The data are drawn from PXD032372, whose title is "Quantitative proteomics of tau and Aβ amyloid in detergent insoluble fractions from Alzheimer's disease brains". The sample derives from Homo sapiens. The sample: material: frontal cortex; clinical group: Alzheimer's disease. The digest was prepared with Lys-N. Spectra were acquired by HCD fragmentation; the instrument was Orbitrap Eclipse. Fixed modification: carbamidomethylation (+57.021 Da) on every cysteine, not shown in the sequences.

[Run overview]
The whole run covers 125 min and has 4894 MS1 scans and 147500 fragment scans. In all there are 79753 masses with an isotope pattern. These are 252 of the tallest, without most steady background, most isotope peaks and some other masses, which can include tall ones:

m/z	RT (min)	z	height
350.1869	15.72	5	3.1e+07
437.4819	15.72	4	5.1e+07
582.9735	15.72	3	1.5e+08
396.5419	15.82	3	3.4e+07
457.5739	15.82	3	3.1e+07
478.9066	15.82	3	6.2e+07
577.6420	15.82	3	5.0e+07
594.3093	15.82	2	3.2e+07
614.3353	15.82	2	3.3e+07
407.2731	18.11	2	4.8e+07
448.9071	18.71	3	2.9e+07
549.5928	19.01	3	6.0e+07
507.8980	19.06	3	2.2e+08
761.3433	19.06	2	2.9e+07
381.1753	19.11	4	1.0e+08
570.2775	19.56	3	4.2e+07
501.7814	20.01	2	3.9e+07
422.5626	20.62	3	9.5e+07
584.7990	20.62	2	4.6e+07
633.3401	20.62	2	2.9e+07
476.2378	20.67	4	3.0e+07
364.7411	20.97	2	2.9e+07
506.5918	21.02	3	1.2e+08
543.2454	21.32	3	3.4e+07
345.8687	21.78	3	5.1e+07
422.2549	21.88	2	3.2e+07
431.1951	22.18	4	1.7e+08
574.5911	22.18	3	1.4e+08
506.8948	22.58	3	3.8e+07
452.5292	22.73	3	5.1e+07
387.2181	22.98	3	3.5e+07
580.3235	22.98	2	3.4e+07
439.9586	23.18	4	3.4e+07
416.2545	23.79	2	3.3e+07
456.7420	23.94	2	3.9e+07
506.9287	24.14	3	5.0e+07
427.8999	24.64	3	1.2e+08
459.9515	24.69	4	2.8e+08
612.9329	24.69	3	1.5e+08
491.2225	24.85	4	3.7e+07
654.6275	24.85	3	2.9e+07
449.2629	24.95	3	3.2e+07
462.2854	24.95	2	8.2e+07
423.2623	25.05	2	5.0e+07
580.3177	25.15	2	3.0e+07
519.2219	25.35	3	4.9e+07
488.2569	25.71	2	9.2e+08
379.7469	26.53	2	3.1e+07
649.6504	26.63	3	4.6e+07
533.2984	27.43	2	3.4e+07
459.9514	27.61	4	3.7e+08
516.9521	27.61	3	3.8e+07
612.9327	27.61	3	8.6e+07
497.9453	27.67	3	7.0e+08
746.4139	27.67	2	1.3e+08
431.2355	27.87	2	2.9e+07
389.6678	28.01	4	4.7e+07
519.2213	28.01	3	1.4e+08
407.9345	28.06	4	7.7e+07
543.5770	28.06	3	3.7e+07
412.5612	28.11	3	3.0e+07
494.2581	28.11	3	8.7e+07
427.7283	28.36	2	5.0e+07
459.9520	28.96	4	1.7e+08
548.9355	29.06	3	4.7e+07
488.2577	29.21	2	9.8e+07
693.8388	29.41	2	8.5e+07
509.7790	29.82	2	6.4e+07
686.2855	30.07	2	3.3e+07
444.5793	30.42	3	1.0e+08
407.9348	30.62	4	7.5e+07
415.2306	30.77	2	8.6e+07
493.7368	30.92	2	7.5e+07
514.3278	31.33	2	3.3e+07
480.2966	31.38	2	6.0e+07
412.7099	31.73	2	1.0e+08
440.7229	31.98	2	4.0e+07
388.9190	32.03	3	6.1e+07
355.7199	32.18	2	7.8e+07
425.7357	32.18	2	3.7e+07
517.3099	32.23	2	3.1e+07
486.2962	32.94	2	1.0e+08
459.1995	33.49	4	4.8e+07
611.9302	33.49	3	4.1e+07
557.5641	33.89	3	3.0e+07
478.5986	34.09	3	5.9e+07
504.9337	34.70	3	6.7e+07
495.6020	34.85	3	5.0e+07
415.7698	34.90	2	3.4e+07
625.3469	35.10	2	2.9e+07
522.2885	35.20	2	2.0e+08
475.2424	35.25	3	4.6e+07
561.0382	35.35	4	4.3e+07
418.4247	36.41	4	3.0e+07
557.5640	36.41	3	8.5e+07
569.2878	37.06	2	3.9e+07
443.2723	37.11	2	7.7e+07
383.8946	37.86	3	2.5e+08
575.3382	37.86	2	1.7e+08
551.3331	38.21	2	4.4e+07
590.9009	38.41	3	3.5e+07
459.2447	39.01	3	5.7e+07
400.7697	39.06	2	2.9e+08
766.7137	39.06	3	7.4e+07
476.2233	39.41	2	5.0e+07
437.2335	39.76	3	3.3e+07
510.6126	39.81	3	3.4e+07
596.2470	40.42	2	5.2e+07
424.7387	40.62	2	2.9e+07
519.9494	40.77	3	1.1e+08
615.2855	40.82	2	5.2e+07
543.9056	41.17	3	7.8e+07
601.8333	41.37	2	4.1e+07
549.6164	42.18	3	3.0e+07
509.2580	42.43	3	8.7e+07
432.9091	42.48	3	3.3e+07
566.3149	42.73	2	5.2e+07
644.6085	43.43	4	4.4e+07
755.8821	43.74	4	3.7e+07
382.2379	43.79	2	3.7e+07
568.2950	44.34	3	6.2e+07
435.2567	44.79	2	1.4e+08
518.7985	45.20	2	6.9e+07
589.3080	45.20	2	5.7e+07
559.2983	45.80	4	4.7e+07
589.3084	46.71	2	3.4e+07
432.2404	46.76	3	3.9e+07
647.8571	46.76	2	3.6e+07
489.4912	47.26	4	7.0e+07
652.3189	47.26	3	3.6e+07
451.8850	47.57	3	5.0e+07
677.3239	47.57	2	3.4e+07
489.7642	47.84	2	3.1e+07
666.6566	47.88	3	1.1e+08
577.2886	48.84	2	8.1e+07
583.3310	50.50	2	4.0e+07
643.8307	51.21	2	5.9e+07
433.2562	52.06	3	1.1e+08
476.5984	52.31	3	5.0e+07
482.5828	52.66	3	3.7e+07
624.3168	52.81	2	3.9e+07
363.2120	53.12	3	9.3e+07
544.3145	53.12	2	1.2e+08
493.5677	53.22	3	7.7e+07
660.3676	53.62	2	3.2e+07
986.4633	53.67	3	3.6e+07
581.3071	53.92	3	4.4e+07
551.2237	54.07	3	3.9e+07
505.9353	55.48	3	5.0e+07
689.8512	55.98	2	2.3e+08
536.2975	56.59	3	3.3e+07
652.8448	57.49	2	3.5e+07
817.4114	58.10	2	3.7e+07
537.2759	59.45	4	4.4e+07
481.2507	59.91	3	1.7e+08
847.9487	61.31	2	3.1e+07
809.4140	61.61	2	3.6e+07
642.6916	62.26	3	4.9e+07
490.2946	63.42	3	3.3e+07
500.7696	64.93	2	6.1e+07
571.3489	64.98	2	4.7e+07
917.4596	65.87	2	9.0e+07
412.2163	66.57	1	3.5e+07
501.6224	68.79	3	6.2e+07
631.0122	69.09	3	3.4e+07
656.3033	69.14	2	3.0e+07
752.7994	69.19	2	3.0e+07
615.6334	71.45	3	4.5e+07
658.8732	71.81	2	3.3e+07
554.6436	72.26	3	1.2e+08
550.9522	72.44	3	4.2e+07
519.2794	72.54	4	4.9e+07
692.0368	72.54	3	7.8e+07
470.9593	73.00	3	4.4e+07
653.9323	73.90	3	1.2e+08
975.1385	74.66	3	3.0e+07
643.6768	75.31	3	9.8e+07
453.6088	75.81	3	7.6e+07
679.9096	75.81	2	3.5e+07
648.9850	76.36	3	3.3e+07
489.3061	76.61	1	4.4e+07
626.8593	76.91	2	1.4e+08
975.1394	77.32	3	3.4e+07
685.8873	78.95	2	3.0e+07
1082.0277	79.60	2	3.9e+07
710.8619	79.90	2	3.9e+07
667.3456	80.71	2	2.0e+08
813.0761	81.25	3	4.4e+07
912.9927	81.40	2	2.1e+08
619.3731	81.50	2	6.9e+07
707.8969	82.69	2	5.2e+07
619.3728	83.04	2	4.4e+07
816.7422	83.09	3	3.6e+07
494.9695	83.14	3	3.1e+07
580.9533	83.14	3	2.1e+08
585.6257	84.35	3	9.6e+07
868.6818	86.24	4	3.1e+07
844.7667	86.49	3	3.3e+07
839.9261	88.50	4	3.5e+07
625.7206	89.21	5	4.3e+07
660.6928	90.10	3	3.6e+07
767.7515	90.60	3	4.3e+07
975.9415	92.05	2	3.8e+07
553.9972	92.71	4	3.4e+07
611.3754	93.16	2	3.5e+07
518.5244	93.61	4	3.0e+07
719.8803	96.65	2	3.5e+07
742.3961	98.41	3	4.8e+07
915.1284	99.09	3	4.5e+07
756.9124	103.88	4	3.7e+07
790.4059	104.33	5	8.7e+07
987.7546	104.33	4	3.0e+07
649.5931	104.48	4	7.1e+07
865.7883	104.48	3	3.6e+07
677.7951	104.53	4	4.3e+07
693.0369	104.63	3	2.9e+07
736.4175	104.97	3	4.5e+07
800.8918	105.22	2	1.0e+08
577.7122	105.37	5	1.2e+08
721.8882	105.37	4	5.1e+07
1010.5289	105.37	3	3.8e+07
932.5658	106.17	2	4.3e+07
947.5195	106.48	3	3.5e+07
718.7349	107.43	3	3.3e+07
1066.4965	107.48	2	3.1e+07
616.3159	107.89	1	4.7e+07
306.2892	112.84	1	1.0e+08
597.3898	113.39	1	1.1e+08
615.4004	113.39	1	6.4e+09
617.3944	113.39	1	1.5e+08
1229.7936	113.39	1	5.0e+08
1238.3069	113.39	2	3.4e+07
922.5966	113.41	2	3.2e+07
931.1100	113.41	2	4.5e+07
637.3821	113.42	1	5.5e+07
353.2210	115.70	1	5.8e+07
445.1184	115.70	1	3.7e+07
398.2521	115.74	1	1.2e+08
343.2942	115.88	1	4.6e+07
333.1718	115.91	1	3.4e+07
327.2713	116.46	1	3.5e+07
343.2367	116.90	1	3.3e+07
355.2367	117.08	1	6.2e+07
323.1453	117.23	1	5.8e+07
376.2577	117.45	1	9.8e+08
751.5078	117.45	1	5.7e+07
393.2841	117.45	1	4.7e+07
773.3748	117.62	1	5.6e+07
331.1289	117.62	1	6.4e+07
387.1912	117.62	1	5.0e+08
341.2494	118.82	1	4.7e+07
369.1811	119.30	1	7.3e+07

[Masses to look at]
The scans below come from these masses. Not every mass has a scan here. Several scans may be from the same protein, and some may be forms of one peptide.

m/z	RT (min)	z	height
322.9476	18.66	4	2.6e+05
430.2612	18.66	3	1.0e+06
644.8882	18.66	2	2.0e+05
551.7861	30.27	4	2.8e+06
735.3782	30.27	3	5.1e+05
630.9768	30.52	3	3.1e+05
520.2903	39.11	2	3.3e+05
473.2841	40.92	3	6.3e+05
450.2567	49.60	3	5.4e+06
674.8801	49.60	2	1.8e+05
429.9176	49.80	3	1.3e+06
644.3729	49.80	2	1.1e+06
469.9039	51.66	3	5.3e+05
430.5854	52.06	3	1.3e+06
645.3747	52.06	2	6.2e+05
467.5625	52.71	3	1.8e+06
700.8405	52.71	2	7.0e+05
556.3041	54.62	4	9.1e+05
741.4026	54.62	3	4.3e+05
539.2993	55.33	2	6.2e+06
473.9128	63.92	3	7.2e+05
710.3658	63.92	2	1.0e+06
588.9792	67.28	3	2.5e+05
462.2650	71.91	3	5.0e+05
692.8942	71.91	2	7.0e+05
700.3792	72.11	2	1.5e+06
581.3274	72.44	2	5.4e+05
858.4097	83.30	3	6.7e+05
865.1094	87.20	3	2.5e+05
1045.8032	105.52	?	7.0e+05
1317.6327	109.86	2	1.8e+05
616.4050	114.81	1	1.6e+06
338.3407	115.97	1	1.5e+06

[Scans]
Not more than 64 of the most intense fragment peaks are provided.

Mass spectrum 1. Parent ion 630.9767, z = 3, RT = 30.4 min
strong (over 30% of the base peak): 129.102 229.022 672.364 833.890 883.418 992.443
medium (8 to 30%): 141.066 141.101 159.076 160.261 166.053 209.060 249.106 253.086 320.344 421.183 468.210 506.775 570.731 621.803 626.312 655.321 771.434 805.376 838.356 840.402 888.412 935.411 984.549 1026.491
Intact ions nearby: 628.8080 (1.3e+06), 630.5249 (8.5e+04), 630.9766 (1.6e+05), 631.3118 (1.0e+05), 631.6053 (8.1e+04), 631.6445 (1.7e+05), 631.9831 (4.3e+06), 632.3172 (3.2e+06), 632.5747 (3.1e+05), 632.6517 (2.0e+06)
Annotated peaks:
ion	m/z
y1	166.053
y2	253.086
y7	838.356
y8	935.411
y8^2	468.210
y9	992.443
b7	672.364
b8	771.434
Possible peptides:
- KGTVTGQVQGPEDKVNSM[Oxidation] | 0.90
From: Acylphosphatase-2 (ACYP2, P14621)

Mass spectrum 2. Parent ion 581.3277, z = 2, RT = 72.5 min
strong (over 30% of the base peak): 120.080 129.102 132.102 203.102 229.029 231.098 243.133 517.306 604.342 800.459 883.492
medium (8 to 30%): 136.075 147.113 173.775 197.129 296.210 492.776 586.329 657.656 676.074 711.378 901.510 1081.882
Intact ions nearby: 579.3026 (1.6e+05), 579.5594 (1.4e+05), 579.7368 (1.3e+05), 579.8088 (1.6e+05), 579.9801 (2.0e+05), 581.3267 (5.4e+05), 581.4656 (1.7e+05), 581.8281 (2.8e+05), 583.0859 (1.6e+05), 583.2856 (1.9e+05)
Annotated peaks:
ion	m/z
y1	132.102
b5	517.306
b6	604.342
b8	800.459
b9	901.510
y2-H2O	243.133
b6-H2O	586.329
b9-H2O	883.492
int. PV	197.129
int. TE-CO	203.102
int. TE	231.098
imm. F	120.080
Possible peptides:
- KAVAFSPVTEL | 0.99
From: ATP-dependent 6-phosphofructokinase, liver type (PFKL, P17858)

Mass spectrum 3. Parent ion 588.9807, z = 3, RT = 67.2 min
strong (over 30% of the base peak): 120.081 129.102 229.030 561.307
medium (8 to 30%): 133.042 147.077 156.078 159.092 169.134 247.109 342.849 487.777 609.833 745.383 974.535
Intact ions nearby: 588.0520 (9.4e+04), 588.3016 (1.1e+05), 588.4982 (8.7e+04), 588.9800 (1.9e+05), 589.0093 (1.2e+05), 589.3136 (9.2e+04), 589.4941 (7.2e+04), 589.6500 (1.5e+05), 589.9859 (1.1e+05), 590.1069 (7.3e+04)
Annotated peaks:
ion	m/z
b9	974.535
b9^2	487.777
b10^2	561.307
b11^2	609.833
b14^2	745.383
imm. F	120.081
Possible peptides:
- KVVARGSFEFPVGDAVS | 0.90
From: Complement C4-A (C4A, P0C0L4) (or a close relative)

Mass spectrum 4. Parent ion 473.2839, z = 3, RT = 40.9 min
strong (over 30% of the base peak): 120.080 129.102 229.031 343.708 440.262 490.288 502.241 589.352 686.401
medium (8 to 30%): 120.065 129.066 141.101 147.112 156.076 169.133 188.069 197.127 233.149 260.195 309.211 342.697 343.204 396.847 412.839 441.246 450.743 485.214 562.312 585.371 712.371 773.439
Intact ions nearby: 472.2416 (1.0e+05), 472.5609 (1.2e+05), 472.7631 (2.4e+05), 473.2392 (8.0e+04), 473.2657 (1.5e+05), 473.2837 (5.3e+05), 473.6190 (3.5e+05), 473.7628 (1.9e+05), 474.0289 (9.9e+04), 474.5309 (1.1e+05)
Annotated peaks:
ion	m/z
y1	147.112
y2	260.195
y4	490.288
y5	589.352
y6	686.401
y6^2	343.708
y7	773.439
b2^2	129.102
int. PV-CO	169.133
int. PV	197.127
imm. F	120.080
Possible peptides:
- KKAVAFSPVTELK | 0.99
From: ATP-dependent 6-phosphofructokinase, liver type (PFKL, P17858)

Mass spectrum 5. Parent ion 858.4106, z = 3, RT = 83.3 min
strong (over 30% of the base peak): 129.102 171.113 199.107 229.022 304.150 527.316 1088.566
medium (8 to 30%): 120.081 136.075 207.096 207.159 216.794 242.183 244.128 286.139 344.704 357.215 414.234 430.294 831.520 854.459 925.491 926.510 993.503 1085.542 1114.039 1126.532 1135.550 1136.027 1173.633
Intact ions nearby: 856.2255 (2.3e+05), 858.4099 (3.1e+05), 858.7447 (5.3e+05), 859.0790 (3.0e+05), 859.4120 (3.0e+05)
Annotated peaks:
ion	m/z
y2	207.096
y3	304.150
b2	244.128
b3	357.215
b4	414.234
b5	527.316
b8	854.459
b9	925.491
b10	1088.566
b21^2	1135.550
y3-H2O	286.139
b4-NH3^2	199.107
b21-H2O^2	1126.532
int. LG	171.113
imm. Y	136.075
Possible peptides:
- KDLGLPTEAYISVEEVHDDGTPTS | 0.90
From: 26S proteasome non-ATPase regulatory subunit 7 (PSMD7, P51665)

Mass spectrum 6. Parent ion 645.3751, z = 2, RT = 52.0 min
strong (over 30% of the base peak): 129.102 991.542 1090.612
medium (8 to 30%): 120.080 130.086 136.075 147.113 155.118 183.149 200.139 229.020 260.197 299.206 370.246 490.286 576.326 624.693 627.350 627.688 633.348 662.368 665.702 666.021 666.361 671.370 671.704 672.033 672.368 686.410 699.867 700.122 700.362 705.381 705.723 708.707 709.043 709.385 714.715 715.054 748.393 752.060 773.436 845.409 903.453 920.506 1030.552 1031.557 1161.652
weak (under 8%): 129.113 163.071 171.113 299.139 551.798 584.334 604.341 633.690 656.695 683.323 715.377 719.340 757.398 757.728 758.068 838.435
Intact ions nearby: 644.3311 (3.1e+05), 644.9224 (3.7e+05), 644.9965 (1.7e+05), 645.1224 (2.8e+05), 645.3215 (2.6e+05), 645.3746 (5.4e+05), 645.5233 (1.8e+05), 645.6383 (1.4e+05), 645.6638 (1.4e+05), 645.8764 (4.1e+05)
Relative to scan 4, this peptide measures about 128.09 Da lighter. Recurring here: scan 4's y1, y2, y4, y6 and y7.
Annotated peaks:
ion	m/z
y1	147.113
y2	260.197
y4	490.286
y6	686.410
y7	773.436
y8	920.506
y9	991.542
y10	1090.612
y11	1161.652
b2	200.139
b3	299.206
b4	370.246
b6	604.341
b10	1030.552
y1-H2O	129.102
y1-NH3	130.086
imm. F	120.080
b10 iso1	1031.557
Possible peptides:
- KAVAFSPVTELK | 0.99
From: ATP-dependent 6-phosphofructokinase, liver type (PFKL, P17858)

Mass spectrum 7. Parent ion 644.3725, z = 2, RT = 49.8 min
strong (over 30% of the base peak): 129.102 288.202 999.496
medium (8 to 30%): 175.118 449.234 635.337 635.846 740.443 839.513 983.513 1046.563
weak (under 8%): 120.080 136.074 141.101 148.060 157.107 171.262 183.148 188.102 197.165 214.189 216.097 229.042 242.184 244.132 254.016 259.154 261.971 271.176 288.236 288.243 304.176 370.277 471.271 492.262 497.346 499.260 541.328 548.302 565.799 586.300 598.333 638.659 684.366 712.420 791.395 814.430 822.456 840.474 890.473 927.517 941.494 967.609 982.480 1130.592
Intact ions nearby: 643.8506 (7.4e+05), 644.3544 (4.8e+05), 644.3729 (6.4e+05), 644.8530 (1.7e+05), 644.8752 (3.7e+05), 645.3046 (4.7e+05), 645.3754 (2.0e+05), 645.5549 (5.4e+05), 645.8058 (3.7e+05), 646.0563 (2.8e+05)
Annotated peaks:
ion	m/z
y4	449.234
y5	548.302
y7	791.395
y8	890.473
y10	1046.563
b2	242.184
b5	497.346
b7	740.443
b8	839.513
b9	967.609
b10^2	541.328
a2	214.189
Possible peptides:
- KIGVVGWVKNTS | 0.99
From: Acylphosphatase-2 (ACYP2, P14621)

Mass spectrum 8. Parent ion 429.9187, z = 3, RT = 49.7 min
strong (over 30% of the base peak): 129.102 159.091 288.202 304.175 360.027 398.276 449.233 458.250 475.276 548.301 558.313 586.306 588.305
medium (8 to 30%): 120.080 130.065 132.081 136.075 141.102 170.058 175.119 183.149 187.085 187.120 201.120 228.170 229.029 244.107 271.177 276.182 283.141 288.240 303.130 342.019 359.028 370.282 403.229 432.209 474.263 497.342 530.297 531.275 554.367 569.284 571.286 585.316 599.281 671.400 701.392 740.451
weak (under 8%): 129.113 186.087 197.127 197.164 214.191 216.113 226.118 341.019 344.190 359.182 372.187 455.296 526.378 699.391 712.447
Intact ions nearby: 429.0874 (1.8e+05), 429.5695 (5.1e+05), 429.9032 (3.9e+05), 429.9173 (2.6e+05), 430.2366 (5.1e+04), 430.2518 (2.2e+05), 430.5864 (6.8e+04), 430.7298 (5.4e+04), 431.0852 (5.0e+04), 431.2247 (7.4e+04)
The same neutral mass as scan 7, at another charge and at about the same time. Recurring here: scan 7's b5, b7, y4 and y5.
Annotated peaks:
ion	m/z
y4	449.233
y5	548.301
b4	398.276
b5	497.342
b6	554.367
b7	740.451
y3-H2O	303.130
y4-NH3	432.209
y4-H2O^2	216.113
y5-H2O	530.297
y5-NH3	531.275
y6-NH3^2	359.182
b3-H2O^2	141.102
a2	214.191
a4	370.282
a7	712.447
int. KNT	344.190
imm. W	159.091
Possible peptides:
- KIGVVGWVKNTS | 0.90
From: Acylphosphatase-2 (ACYP2, P14621)

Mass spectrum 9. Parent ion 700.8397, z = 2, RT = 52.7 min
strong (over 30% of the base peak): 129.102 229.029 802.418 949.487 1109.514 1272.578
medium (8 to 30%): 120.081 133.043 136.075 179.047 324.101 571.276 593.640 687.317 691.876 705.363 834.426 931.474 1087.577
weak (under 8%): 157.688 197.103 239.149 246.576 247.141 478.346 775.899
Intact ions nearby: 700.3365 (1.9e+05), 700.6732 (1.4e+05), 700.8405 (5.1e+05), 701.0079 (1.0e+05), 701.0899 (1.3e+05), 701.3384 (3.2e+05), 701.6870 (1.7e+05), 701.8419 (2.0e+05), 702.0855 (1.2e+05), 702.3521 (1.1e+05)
Annotated peaks:
ion	m/z
y6	705.363
y7	802.418
y8	949.487
y9	1109.514
y10	1272.578
int. YC	324.101
imm. F	120.081
imm. C(cam)	133.043
imm. Y	136.075
Possible peptides:
- KYCFPNYVGRP | 0.99
From: Beta-centractin (ACTR1B, P42025) (or a close relative)

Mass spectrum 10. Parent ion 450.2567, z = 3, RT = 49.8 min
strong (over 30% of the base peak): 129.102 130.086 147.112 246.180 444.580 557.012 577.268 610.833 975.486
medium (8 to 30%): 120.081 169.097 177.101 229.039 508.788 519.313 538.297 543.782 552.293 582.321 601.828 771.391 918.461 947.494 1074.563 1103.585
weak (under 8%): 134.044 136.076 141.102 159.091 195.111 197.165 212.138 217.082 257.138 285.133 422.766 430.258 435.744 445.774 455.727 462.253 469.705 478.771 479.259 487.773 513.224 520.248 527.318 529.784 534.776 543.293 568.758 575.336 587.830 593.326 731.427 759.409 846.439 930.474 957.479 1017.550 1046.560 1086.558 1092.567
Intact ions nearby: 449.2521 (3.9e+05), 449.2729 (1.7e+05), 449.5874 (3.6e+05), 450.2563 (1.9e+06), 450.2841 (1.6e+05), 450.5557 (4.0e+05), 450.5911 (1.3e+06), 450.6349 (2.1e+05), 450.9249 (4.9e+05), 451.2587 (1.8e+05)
Annotated peaks:
ion	m/z
y1	147.112
y2	246.180
y4	462.253
y5	575.336
y7^2	422.766
y9^2	508.788
y10^2	582.321
y11^2	610.833
b9^2	487.773
b10	1103.585
b10^2	552.293
b11^2	601.828
y1-H2O	129.102
y1-NH3	130.086
b2-NH3	169.097
b8-NH3^2	435.744
b9-H2O^2	478.771
b9-NH3^2	479.259
b10-NH3	1086.558
b10-H2O^2	543.293
b10-NH3^2	543.782
precursor-NH3^3	444.580
int. SE	217.082
imm. F	120.081
Possible peptides:
- KGFGDRLLSEVK | 0.99
From: Beta-centractin (ACTR1B, P42025) (or a close relative)

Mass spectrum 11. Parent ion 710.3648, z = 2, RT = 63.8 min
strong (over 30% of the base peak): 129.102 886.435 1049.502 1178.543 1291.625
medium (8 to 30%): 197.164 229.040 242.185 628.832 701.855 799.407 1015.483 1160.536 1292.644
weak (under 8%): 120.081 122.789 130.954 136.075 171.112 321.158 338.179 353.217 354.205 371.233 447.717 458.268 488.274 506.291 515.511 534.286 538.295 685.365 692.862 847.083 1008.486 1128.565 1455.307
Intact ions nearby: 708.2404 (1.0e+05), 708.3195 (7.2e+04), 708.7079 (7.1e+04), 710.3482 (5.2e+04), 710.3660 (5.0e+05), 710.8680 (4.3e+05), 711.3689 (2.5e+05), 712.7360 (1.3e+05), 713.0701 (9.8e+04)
Annotated peaks:
ion	m/z
y2	338.179
y4	538.295
y5	685.365
y6	799.407
y7	886.435
y8	1049.502
y9	1178.543
y10	1291.625
b2	242.185
b4	534.286
y2-NH3	321.158
y9-H2O	1160.536
b3-H2O	353.217
b3-NH3	354.205
a4	506.291
precursor-NH3^2	701.855
imm. F	120.081
imm. Y	136.075
Possible peptides:
- KLEYSNFSIRY | 0.99
From: Acylphosphatase-2 (ACYP2, P14621)

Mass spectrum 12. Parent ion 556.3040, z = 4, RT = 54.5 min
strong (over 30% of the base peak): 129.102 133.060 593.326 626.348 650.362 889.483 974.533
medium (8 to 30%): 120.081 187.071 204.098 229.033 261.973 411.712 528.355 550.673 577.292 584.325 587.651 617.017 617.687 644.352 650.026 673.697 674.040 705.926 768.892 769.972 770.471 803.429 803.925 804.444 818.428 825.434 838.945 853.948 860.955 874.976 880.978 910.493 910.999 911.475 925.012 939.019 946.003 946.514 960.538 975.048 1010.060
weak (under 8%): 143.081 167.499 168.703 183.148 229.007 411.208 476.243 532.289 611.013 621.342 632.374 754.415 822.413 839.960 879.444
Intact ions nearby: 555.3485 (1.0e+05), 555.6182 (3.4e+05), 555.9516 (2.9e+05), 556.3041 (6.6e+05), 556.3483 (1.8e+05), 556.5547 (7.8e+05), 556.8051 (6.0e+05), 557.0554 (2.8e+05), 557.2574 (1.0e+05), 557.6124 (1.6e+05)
Annotated peaks:
ion	m/z
y1	133.060
y2	204.098
b16^2	889.483
b16^3	593.326
b17^2	939.019
b17^3	626.348
b18^2	974.533
b18^3	650.026
b19^2	1010.060
y2-NH3	187.071
b16-NH3^2	880.978
b18^3 iso1	650.362
Possible peptides:
- KLTPQGQRDLDRIAGQVAAAN | 0.90
From: Small ribosomal subunit protein eS19 (RPS19, P39019)

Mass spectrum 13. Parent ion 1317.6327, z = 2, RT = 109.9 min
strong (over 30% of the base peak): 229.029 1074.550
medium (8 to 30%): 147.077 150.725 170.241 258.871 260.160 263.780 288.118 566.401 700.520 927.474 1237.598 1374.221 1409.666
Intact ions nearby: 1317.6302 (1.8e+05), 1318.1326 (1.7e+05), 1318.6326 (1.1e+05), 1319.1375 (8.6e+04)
Annotated peaks:
ion	m/z
y1	147.077
y2	260.160
b9	927.474
b10	1074.550
b11	1237.598
b13	1409.666
int. SEA	288.118
Possible peptides:
- KASDSPIDLFYGDFFGDISEAVIQ | 0.90
From: Guanine deaminase (GDA, Q9Y2T3)

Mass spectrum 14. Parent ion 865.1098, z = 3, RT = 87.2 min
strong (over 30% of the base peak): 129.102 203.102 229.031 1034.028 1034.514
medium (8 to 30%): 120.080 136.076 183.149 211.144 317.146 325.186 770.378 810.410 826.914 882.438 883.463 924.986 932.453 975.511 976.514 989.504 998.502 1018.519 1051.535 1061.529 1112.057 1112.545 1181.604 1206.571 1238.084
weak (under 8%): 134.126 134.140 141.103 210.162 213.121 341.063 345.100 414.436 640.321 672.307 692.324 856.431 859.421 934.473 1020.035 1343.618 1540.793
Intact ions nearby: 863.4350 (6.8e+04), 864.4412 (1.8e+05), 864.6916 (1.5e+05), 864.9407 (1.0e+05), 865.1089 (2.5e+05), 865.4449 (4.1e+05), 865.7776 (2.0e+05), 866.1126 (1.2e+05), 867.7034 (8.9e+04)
Annotated peaks:
ion	m/z
y2	203.102
y3	317.146
b10	1206.571
b11	1343.618
b11^2	672.307
b13^2	770.378
b14^2	826.914
b15^2	883.463
b17^2	998.502
b18^2	1034.028
y8-H2O	810.410
b16-H2O^2	924.986
b17-H2O^2	989.504
precursor-NH3^3	859.421
int. PL-CO	183.149
int. PL	211.144
int. PLN	325.186
imm. F	120.080
Possible peptides:
- KDQLQTFSEEHPVLLTEAPLNPS | 0.90
From: Beta-centractin (ACTR1B, P42025)

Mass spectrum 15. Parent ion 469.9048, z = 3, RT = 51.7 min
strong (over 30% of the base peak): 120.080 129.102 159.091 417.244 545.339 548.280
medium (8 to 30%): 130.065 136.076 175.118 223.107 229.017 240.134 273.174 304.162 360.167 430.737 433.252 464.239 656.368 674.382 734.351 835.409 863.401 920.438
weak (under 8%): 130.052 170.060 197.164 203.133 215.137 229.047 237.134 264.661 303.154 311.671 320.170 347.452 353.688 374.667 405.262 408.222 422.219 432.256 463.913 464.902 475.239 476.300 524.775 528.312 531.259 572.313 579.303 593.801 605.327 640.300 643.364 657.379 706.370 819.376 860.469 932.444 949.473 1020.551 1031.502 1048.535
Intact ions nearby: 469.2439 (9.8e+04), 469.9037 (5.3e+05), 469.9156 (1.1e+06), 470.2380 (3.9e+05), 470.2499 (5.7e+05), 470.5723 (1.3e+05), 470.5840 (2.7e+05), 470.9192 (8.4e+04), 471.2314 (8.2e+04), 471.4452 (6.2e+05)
Annotated peaks:
ion	m/z
y2	223.107
y3	360.167
y5	572.313
y6	643.364
y11^2	640.300
b8	949.473
b8^2	475.239
b9	1048.535
b9^2	524.775
b6-NH3^2	374.667
b7-NH3	819.376
b8-NH3	932.444
b9-NH3	1031.502
precursor-NH3^3	464.239
imm. F	120.080
imm. Y	136.076
Possible peptides:
- KDRSYDALVHFG | 0.99
From: Receptor expression-enhancing protein 1 (REEP1, Q9H902)

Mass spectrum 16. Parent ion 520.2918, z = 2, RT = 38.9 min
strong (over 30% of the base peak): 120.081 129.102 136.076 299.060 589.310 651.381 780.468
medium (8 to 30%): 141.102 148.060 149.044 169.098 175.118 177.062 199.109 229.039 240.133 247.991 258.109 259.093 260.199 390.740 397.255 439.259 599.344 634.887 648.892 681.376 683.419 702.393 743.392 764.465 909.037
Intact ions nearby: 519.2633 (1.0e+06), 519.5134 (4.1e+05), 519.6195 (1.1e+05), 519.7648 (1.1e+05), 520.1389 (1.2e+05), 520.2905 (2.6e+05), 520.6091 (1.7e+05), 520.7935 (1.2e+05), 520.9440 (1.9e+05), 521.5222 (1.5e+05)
Annotated peaks:
ion	m/z
y1	148.060
y5	599.344
b6	651.381
b7	764.465
y2-H2O	258.109
y2-NH3	259.093
Possible peptides:
- KTNPPLIQE | 0.98
From: Eukaryotic translation initiation factor 4 gamma 2 (EIF4G2, P78344)

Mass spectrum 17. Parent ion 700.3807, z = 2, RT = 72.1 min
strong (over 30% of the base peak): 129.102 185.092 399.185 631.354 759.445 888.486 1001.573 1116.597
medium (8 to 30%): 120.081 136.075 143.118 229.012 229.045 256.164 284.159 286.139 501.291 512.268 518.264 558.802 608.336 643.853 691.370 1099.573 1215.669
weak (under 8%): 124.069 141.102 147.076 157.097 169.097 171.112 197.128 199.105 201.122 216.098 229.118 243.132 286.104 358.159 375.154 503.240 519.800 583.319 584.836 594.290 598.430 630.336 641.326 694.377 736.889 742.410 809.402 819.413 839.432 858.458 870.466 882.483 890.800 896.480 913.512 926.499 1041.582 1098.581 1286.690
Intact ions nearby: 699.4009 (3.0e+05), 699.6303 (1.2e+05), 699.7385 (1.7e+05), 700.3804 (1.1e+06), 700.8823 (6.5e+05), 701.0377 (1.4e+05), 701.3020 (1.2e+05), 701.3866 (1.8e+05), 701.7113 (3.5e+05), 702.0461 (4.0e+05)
Annotated peaks:
ion	m/z
y2	147.076
y6	518.264
y7	631.354
y8	759.445
y9	888.486
y10	1001.573
y10^2	501.291
y11	1116.597
y11^2	558.802
y12	1215.669
y12^2	608.336
y13	1286.690
y13^2	643.853
b2	185.092
b3	284.159
b4	399.185
b5	512.268
b8	882.483
b9^2	519.800
y8-NH3	742.410
y9-H2O	870.466
y11-H2O	1098.581
y11-NH3	1099.573
a2	157.097
a3	256.164
precursor-H2O^2	691.370
int. AV-CO	143.118
int. AV	171.112
int. DL-CO	201.122
int. ASG	216.098
int. DL	229.118
int. LE	243.132
int. AVD	286.139
int. DLE	358.159
Possible peptides:
- [Acetyl]-AAVDLEKLRASGAG | 0.99
From: ATP-dependent 6-phosphofructokinase, liver type (PFKL, P17858)

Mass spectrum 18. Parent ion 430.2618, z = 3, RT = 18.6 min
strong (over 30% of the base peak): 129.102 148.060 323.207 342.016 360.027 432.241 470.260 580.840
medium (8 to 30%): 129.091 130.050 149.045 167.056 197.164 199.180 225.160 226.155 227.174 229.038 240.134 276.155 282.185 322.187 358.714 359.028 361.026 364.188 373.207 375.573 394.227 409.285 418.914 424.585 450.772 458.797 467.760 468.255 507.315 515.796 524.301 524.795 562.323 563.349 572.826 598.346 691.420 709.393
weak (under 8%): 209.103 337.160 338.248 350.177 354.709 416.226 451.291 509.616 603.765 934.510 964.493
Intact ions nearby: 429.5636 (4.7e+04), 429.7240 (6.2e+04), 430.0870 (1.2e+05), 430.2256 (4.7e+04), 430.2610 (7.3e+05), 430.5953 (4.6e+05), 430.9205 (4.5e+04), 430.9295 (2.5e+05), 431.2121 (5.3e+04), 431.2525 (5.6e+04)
Annotated peaks:
ion	m/z
y1	148.060
y2	276.155
y3	373.207
y4	470.260
y5	598.346
y7^2	432.241
y8	934.510
y8^2	467.760
y9^2	524.301
y10^2	580.840
b5^2	282.185
b6	691.420
b8^2	458.797
b9^2	507.315
y1-H2O	130.050
y6-NH3	709.393
y6-H2O^2	354.709
y9-NH3^2	515.796
b2-NH3	225.160
b3-NH3	338.248
b4-NH3	409.285
precursor-NH3^3	424.585
int. LL-CO	199.180
int. AH	209.103
int. KP	226.155
int. LL	227.174
int. LAH	322.187
int. KPP	323.207
int. AHQ	337.160
Possible peptides:
- KLLAHQKPPKE | 0.99
From: ATP-dependent 6-phosphofructokinase, liver type (PFKL, P17858)

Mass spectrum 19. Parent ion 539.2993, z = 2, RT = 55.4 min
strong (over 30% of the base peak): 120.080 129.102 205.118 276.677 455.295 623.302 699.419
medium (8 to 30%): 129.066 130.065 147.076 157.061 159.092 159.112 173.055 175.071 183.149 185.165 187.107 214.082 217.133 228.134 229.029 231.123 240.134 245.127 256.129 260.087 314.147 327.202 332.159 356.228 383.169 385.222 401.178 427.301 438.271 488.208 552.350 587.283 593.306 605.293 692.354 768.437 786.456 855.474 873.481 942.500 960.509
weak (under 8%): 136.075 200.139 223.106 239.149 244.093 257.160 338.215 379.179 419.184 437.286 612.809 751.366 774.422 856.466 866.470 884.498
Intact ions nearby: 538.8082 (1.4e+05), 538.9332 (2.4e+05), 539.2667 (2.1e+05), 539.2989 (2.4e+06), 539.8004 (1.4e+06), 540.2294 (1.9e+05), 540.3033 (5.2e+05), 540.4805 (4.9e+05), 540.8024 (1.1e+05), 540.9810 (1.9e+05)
Annotated peaks:
ion	m/z
y2	205.118
y4	379.179
y6	623.302
b2	257.160
b3	356.228
b4	455.295
b5	552.350
b5^2	276.677
b6	699.419
b7	786.456
b8	873.481
b9	960.509
y2-H2O	187.107
y6-H2O	605.293
b2-H2O	239.149
b2-NH3	240.134
b3-H2O	338.215
b4-H2O	437.286
b4-NH3	438.271
b7-H2O	768.437
b8-H2O	855.474
b8-NH3	856.466
b9-H2O	942.500
a4	427.301
int. SS-CO	147.076
int. SS-H2O	157.061
int. SS	175.071
int. QV-CO	200.139
int. PF-CO	217.133
int. QV	228.134
int. PF	245.127
int. PFS-H2O	314.147
int. QVV	327.202
int. PFS	332.159
imm. F	120.080
Possible peptides:
- KQVVPFSSSV | 0.99
From: Guanine deaminase (GDA, Q9Y2T3)

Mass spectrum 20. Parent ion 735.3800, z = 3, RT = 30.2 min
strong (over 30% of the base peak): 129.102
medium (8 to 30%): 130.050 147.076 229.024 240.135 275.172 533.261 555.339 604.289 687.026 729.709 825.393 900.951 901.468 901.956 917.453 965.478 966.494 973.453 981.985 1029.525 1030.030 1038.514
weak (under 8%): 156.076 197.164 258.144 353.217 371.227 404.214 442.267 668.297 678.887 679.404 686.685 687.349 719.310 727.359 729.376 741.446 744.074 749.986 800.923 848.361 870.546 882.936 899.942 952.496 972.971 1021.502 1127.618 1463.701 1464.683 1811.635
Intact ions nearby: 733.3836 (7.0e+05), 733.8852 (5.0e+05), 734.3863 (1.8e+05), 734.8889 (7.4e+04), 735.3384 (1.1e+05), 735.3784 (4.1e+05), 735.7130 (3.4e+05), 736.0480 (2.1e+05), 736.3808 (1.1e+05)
Annotated peaks:
ion	m/z
y8	1021.502
y12	1463.701
y15^2	917.453
y16^2	981.985
y17^2	1038.514
b3	371.227
b6	741.446
b17^2	1029.525
y1-H2O	129.102
y16-H2O^2	972.971
y16-NH3^2	973.453
b3-H2O	353.217
precursor-H2O^3	729.376
precursor-NH3^3	729.709
b17^2 iso1	1030.030
Possible peptides:
- KLEEIKENAQDTM[Oxidation]RQINK | 0.90
From: Torsin-1A-interacting protein 2 (TOR1AIP2, Q8NFQ8)
Probable second peptide in the scan: KLEALSVKEETKEDAEEKQ (3+), giving y1 147.076, y2 275.172, y3 404.214, b4 442.267, y5 604.289, y7 848.361, b10 1127.618

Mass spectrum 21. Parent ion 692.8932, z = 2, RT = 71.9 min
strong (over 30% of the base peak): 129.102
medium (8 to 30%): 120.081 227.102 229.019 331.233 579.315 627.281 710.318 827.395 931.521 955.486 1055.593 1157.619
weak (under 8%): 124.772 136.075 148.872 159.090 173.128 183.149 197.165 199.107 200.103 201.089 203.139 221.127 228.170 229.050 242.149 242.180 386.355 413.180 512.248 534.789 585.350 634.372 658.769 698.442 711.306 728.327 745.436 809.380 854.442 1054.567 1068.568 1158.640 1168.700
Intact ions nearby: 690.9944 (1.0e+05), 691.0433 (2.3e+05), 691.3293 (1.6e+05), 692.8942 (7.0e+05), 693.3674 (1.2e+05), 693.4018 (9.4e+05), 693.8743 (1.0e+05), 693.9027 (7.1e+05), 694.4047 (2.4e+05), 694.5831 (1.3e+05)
Annotated peaks:
ion	m/z
y2	203.139
y3	331.233
y7	745.436
y8	931.521
y10	1157.619
y10^2	579.315
b2	228.170
b7	854.442
b8	955.486
int. PEW	413.180
int. VPEW	512.248
int. PEWVD	627.281
int. PEWVDT	728.327
imm. W	159.090
Possible peptides:
- KVPEWVDTVKLA | 0.99
From: Small ribosomal subunit protein eS19 (RPS19, P39019)

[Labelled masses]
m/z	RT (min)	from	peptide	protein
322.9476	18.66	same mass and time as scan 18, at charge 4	KLLAHQKPPKE	PFKL
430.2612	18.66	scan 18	KLLAHQKPPKE	PFKL
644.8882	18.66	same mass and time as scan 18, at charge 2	KLLAHQKPPKE	PFKL
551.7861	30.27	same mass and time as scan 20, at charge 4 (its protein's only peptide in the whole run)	KLEEIKENAQDTM[Oxidation]RQINK	TOR1AIP2 (rests on one peptide)
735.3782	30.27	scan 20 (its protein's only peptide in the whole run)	KLEEIKENAQDTM[Oxidation]RQINK	TOR1AIP2 (rests on one peptide)
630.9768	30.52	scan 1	KGTVTGQVQGPEDKVNSM[Oxidation]	ACYP2
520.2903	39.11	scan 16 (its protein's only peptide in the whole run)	KTNPPLIQE	EIF4G2 (rests on one peptide)
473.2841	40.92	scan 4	KKAVAFSPVTELK	PFKL
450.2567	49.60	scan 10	KGFGDRLLSEVK	ACTR1B (or a close relative)
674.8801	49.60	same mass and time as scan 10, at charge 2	KGFGDRLLSEVK	ACTR1B (or a close relative)
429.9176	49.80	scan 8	KIGVVGWVKNTS	ACYP2
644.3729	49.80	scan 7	KIGVVGWVKNTS	ACYP2
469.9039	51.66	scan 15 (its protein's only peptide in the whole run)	KDRSYDALVHFG	REEP1 (rests on one peptide)
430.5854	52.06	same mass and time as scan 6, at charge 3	KAVAFSPVTELK	PFKL
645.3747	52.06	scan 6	KAVAFSPVTELK	PFKL
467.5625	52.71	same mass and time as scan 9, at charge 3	KYCFPNYVGRP	ACTR1B (or a close relative)
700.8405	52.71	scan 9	KYCFPNYVGRP	ACTR1B (or a close relative)
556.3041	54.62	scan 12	KLTPQGQRDLDRIAGQVAAAN	RPS19
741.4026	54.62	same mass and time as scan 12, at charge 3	KLTPQGQRDLDRIAGQVAAAN	RPS19
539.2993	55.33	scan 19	KQVVPFSSSV	GDA
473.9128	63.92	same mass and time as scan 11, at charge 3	KLEYSNFSIRY	ACYP2
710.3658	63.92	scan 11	KLEYSNFSIRY	ACYP2
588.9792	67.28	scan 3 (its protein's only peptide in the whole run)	KVVARGSFEFPVGDAVS	C4A (or a close relative) (rests on one peptide)
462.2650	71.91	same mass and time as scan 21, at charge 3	KVPEWVDTVKLA	RPS19
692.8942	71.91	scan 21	KVPEWVDTVKLA	RPS19
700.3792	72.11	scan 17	[Acetyl]-AAVDLEKLRASGAG	PFKL
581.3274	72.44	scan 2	KAVAFSPVTEL	PFKL
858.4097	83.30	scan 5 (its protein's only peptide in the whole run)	KDLGLPTEAYISVEEVHDDGTPTS	PSMD7 (rests on one peptide)
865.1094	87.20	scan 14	KDQLQTFSEEHPVLLTEAPLNPS	ACTR1B
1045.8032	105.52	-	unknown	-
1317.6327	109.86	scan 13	KASDSPIDLFYGDFFGDISEAVIQ	GDA
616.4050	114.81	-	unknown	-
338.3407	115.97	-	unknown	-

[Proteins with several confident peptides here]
- Scans 1, 7, 8 and 11: 3 peptides of Acylphosphatase-2 (ACYP2, P14621). These scans cover residues 33-62 and 89-99 of its 99 residues.
- Scans 2, 4, 6, 17 and 18: 5 peptides of ATP-dependent 6-phosphofructokinase, liver type (PFKL, P17858). These scans cover residues 2-15, 386-396 and 714-726 of its 780 residues.
- Scans 9, 10 and 14: 3 peptides of Beta-centractin (ACTR1B, P42025). These scans cover residues 32-42, 96-118 and 308-319 of its 376 residues. 2 of the peptides could also come from a close relative.
- Scans 12 and 21: 2 peptides of Small ribosomal subunit protein eS19 (RPS19, P39019). These scans cover residues 29-40 and 122-142 of its 145 residues.
- Scans 13 and 19: 2 peptides of Guanine deaminase (GDA, Q9Y2T3). These scans cover residues 403-426 and 445-454 of its 454 residues.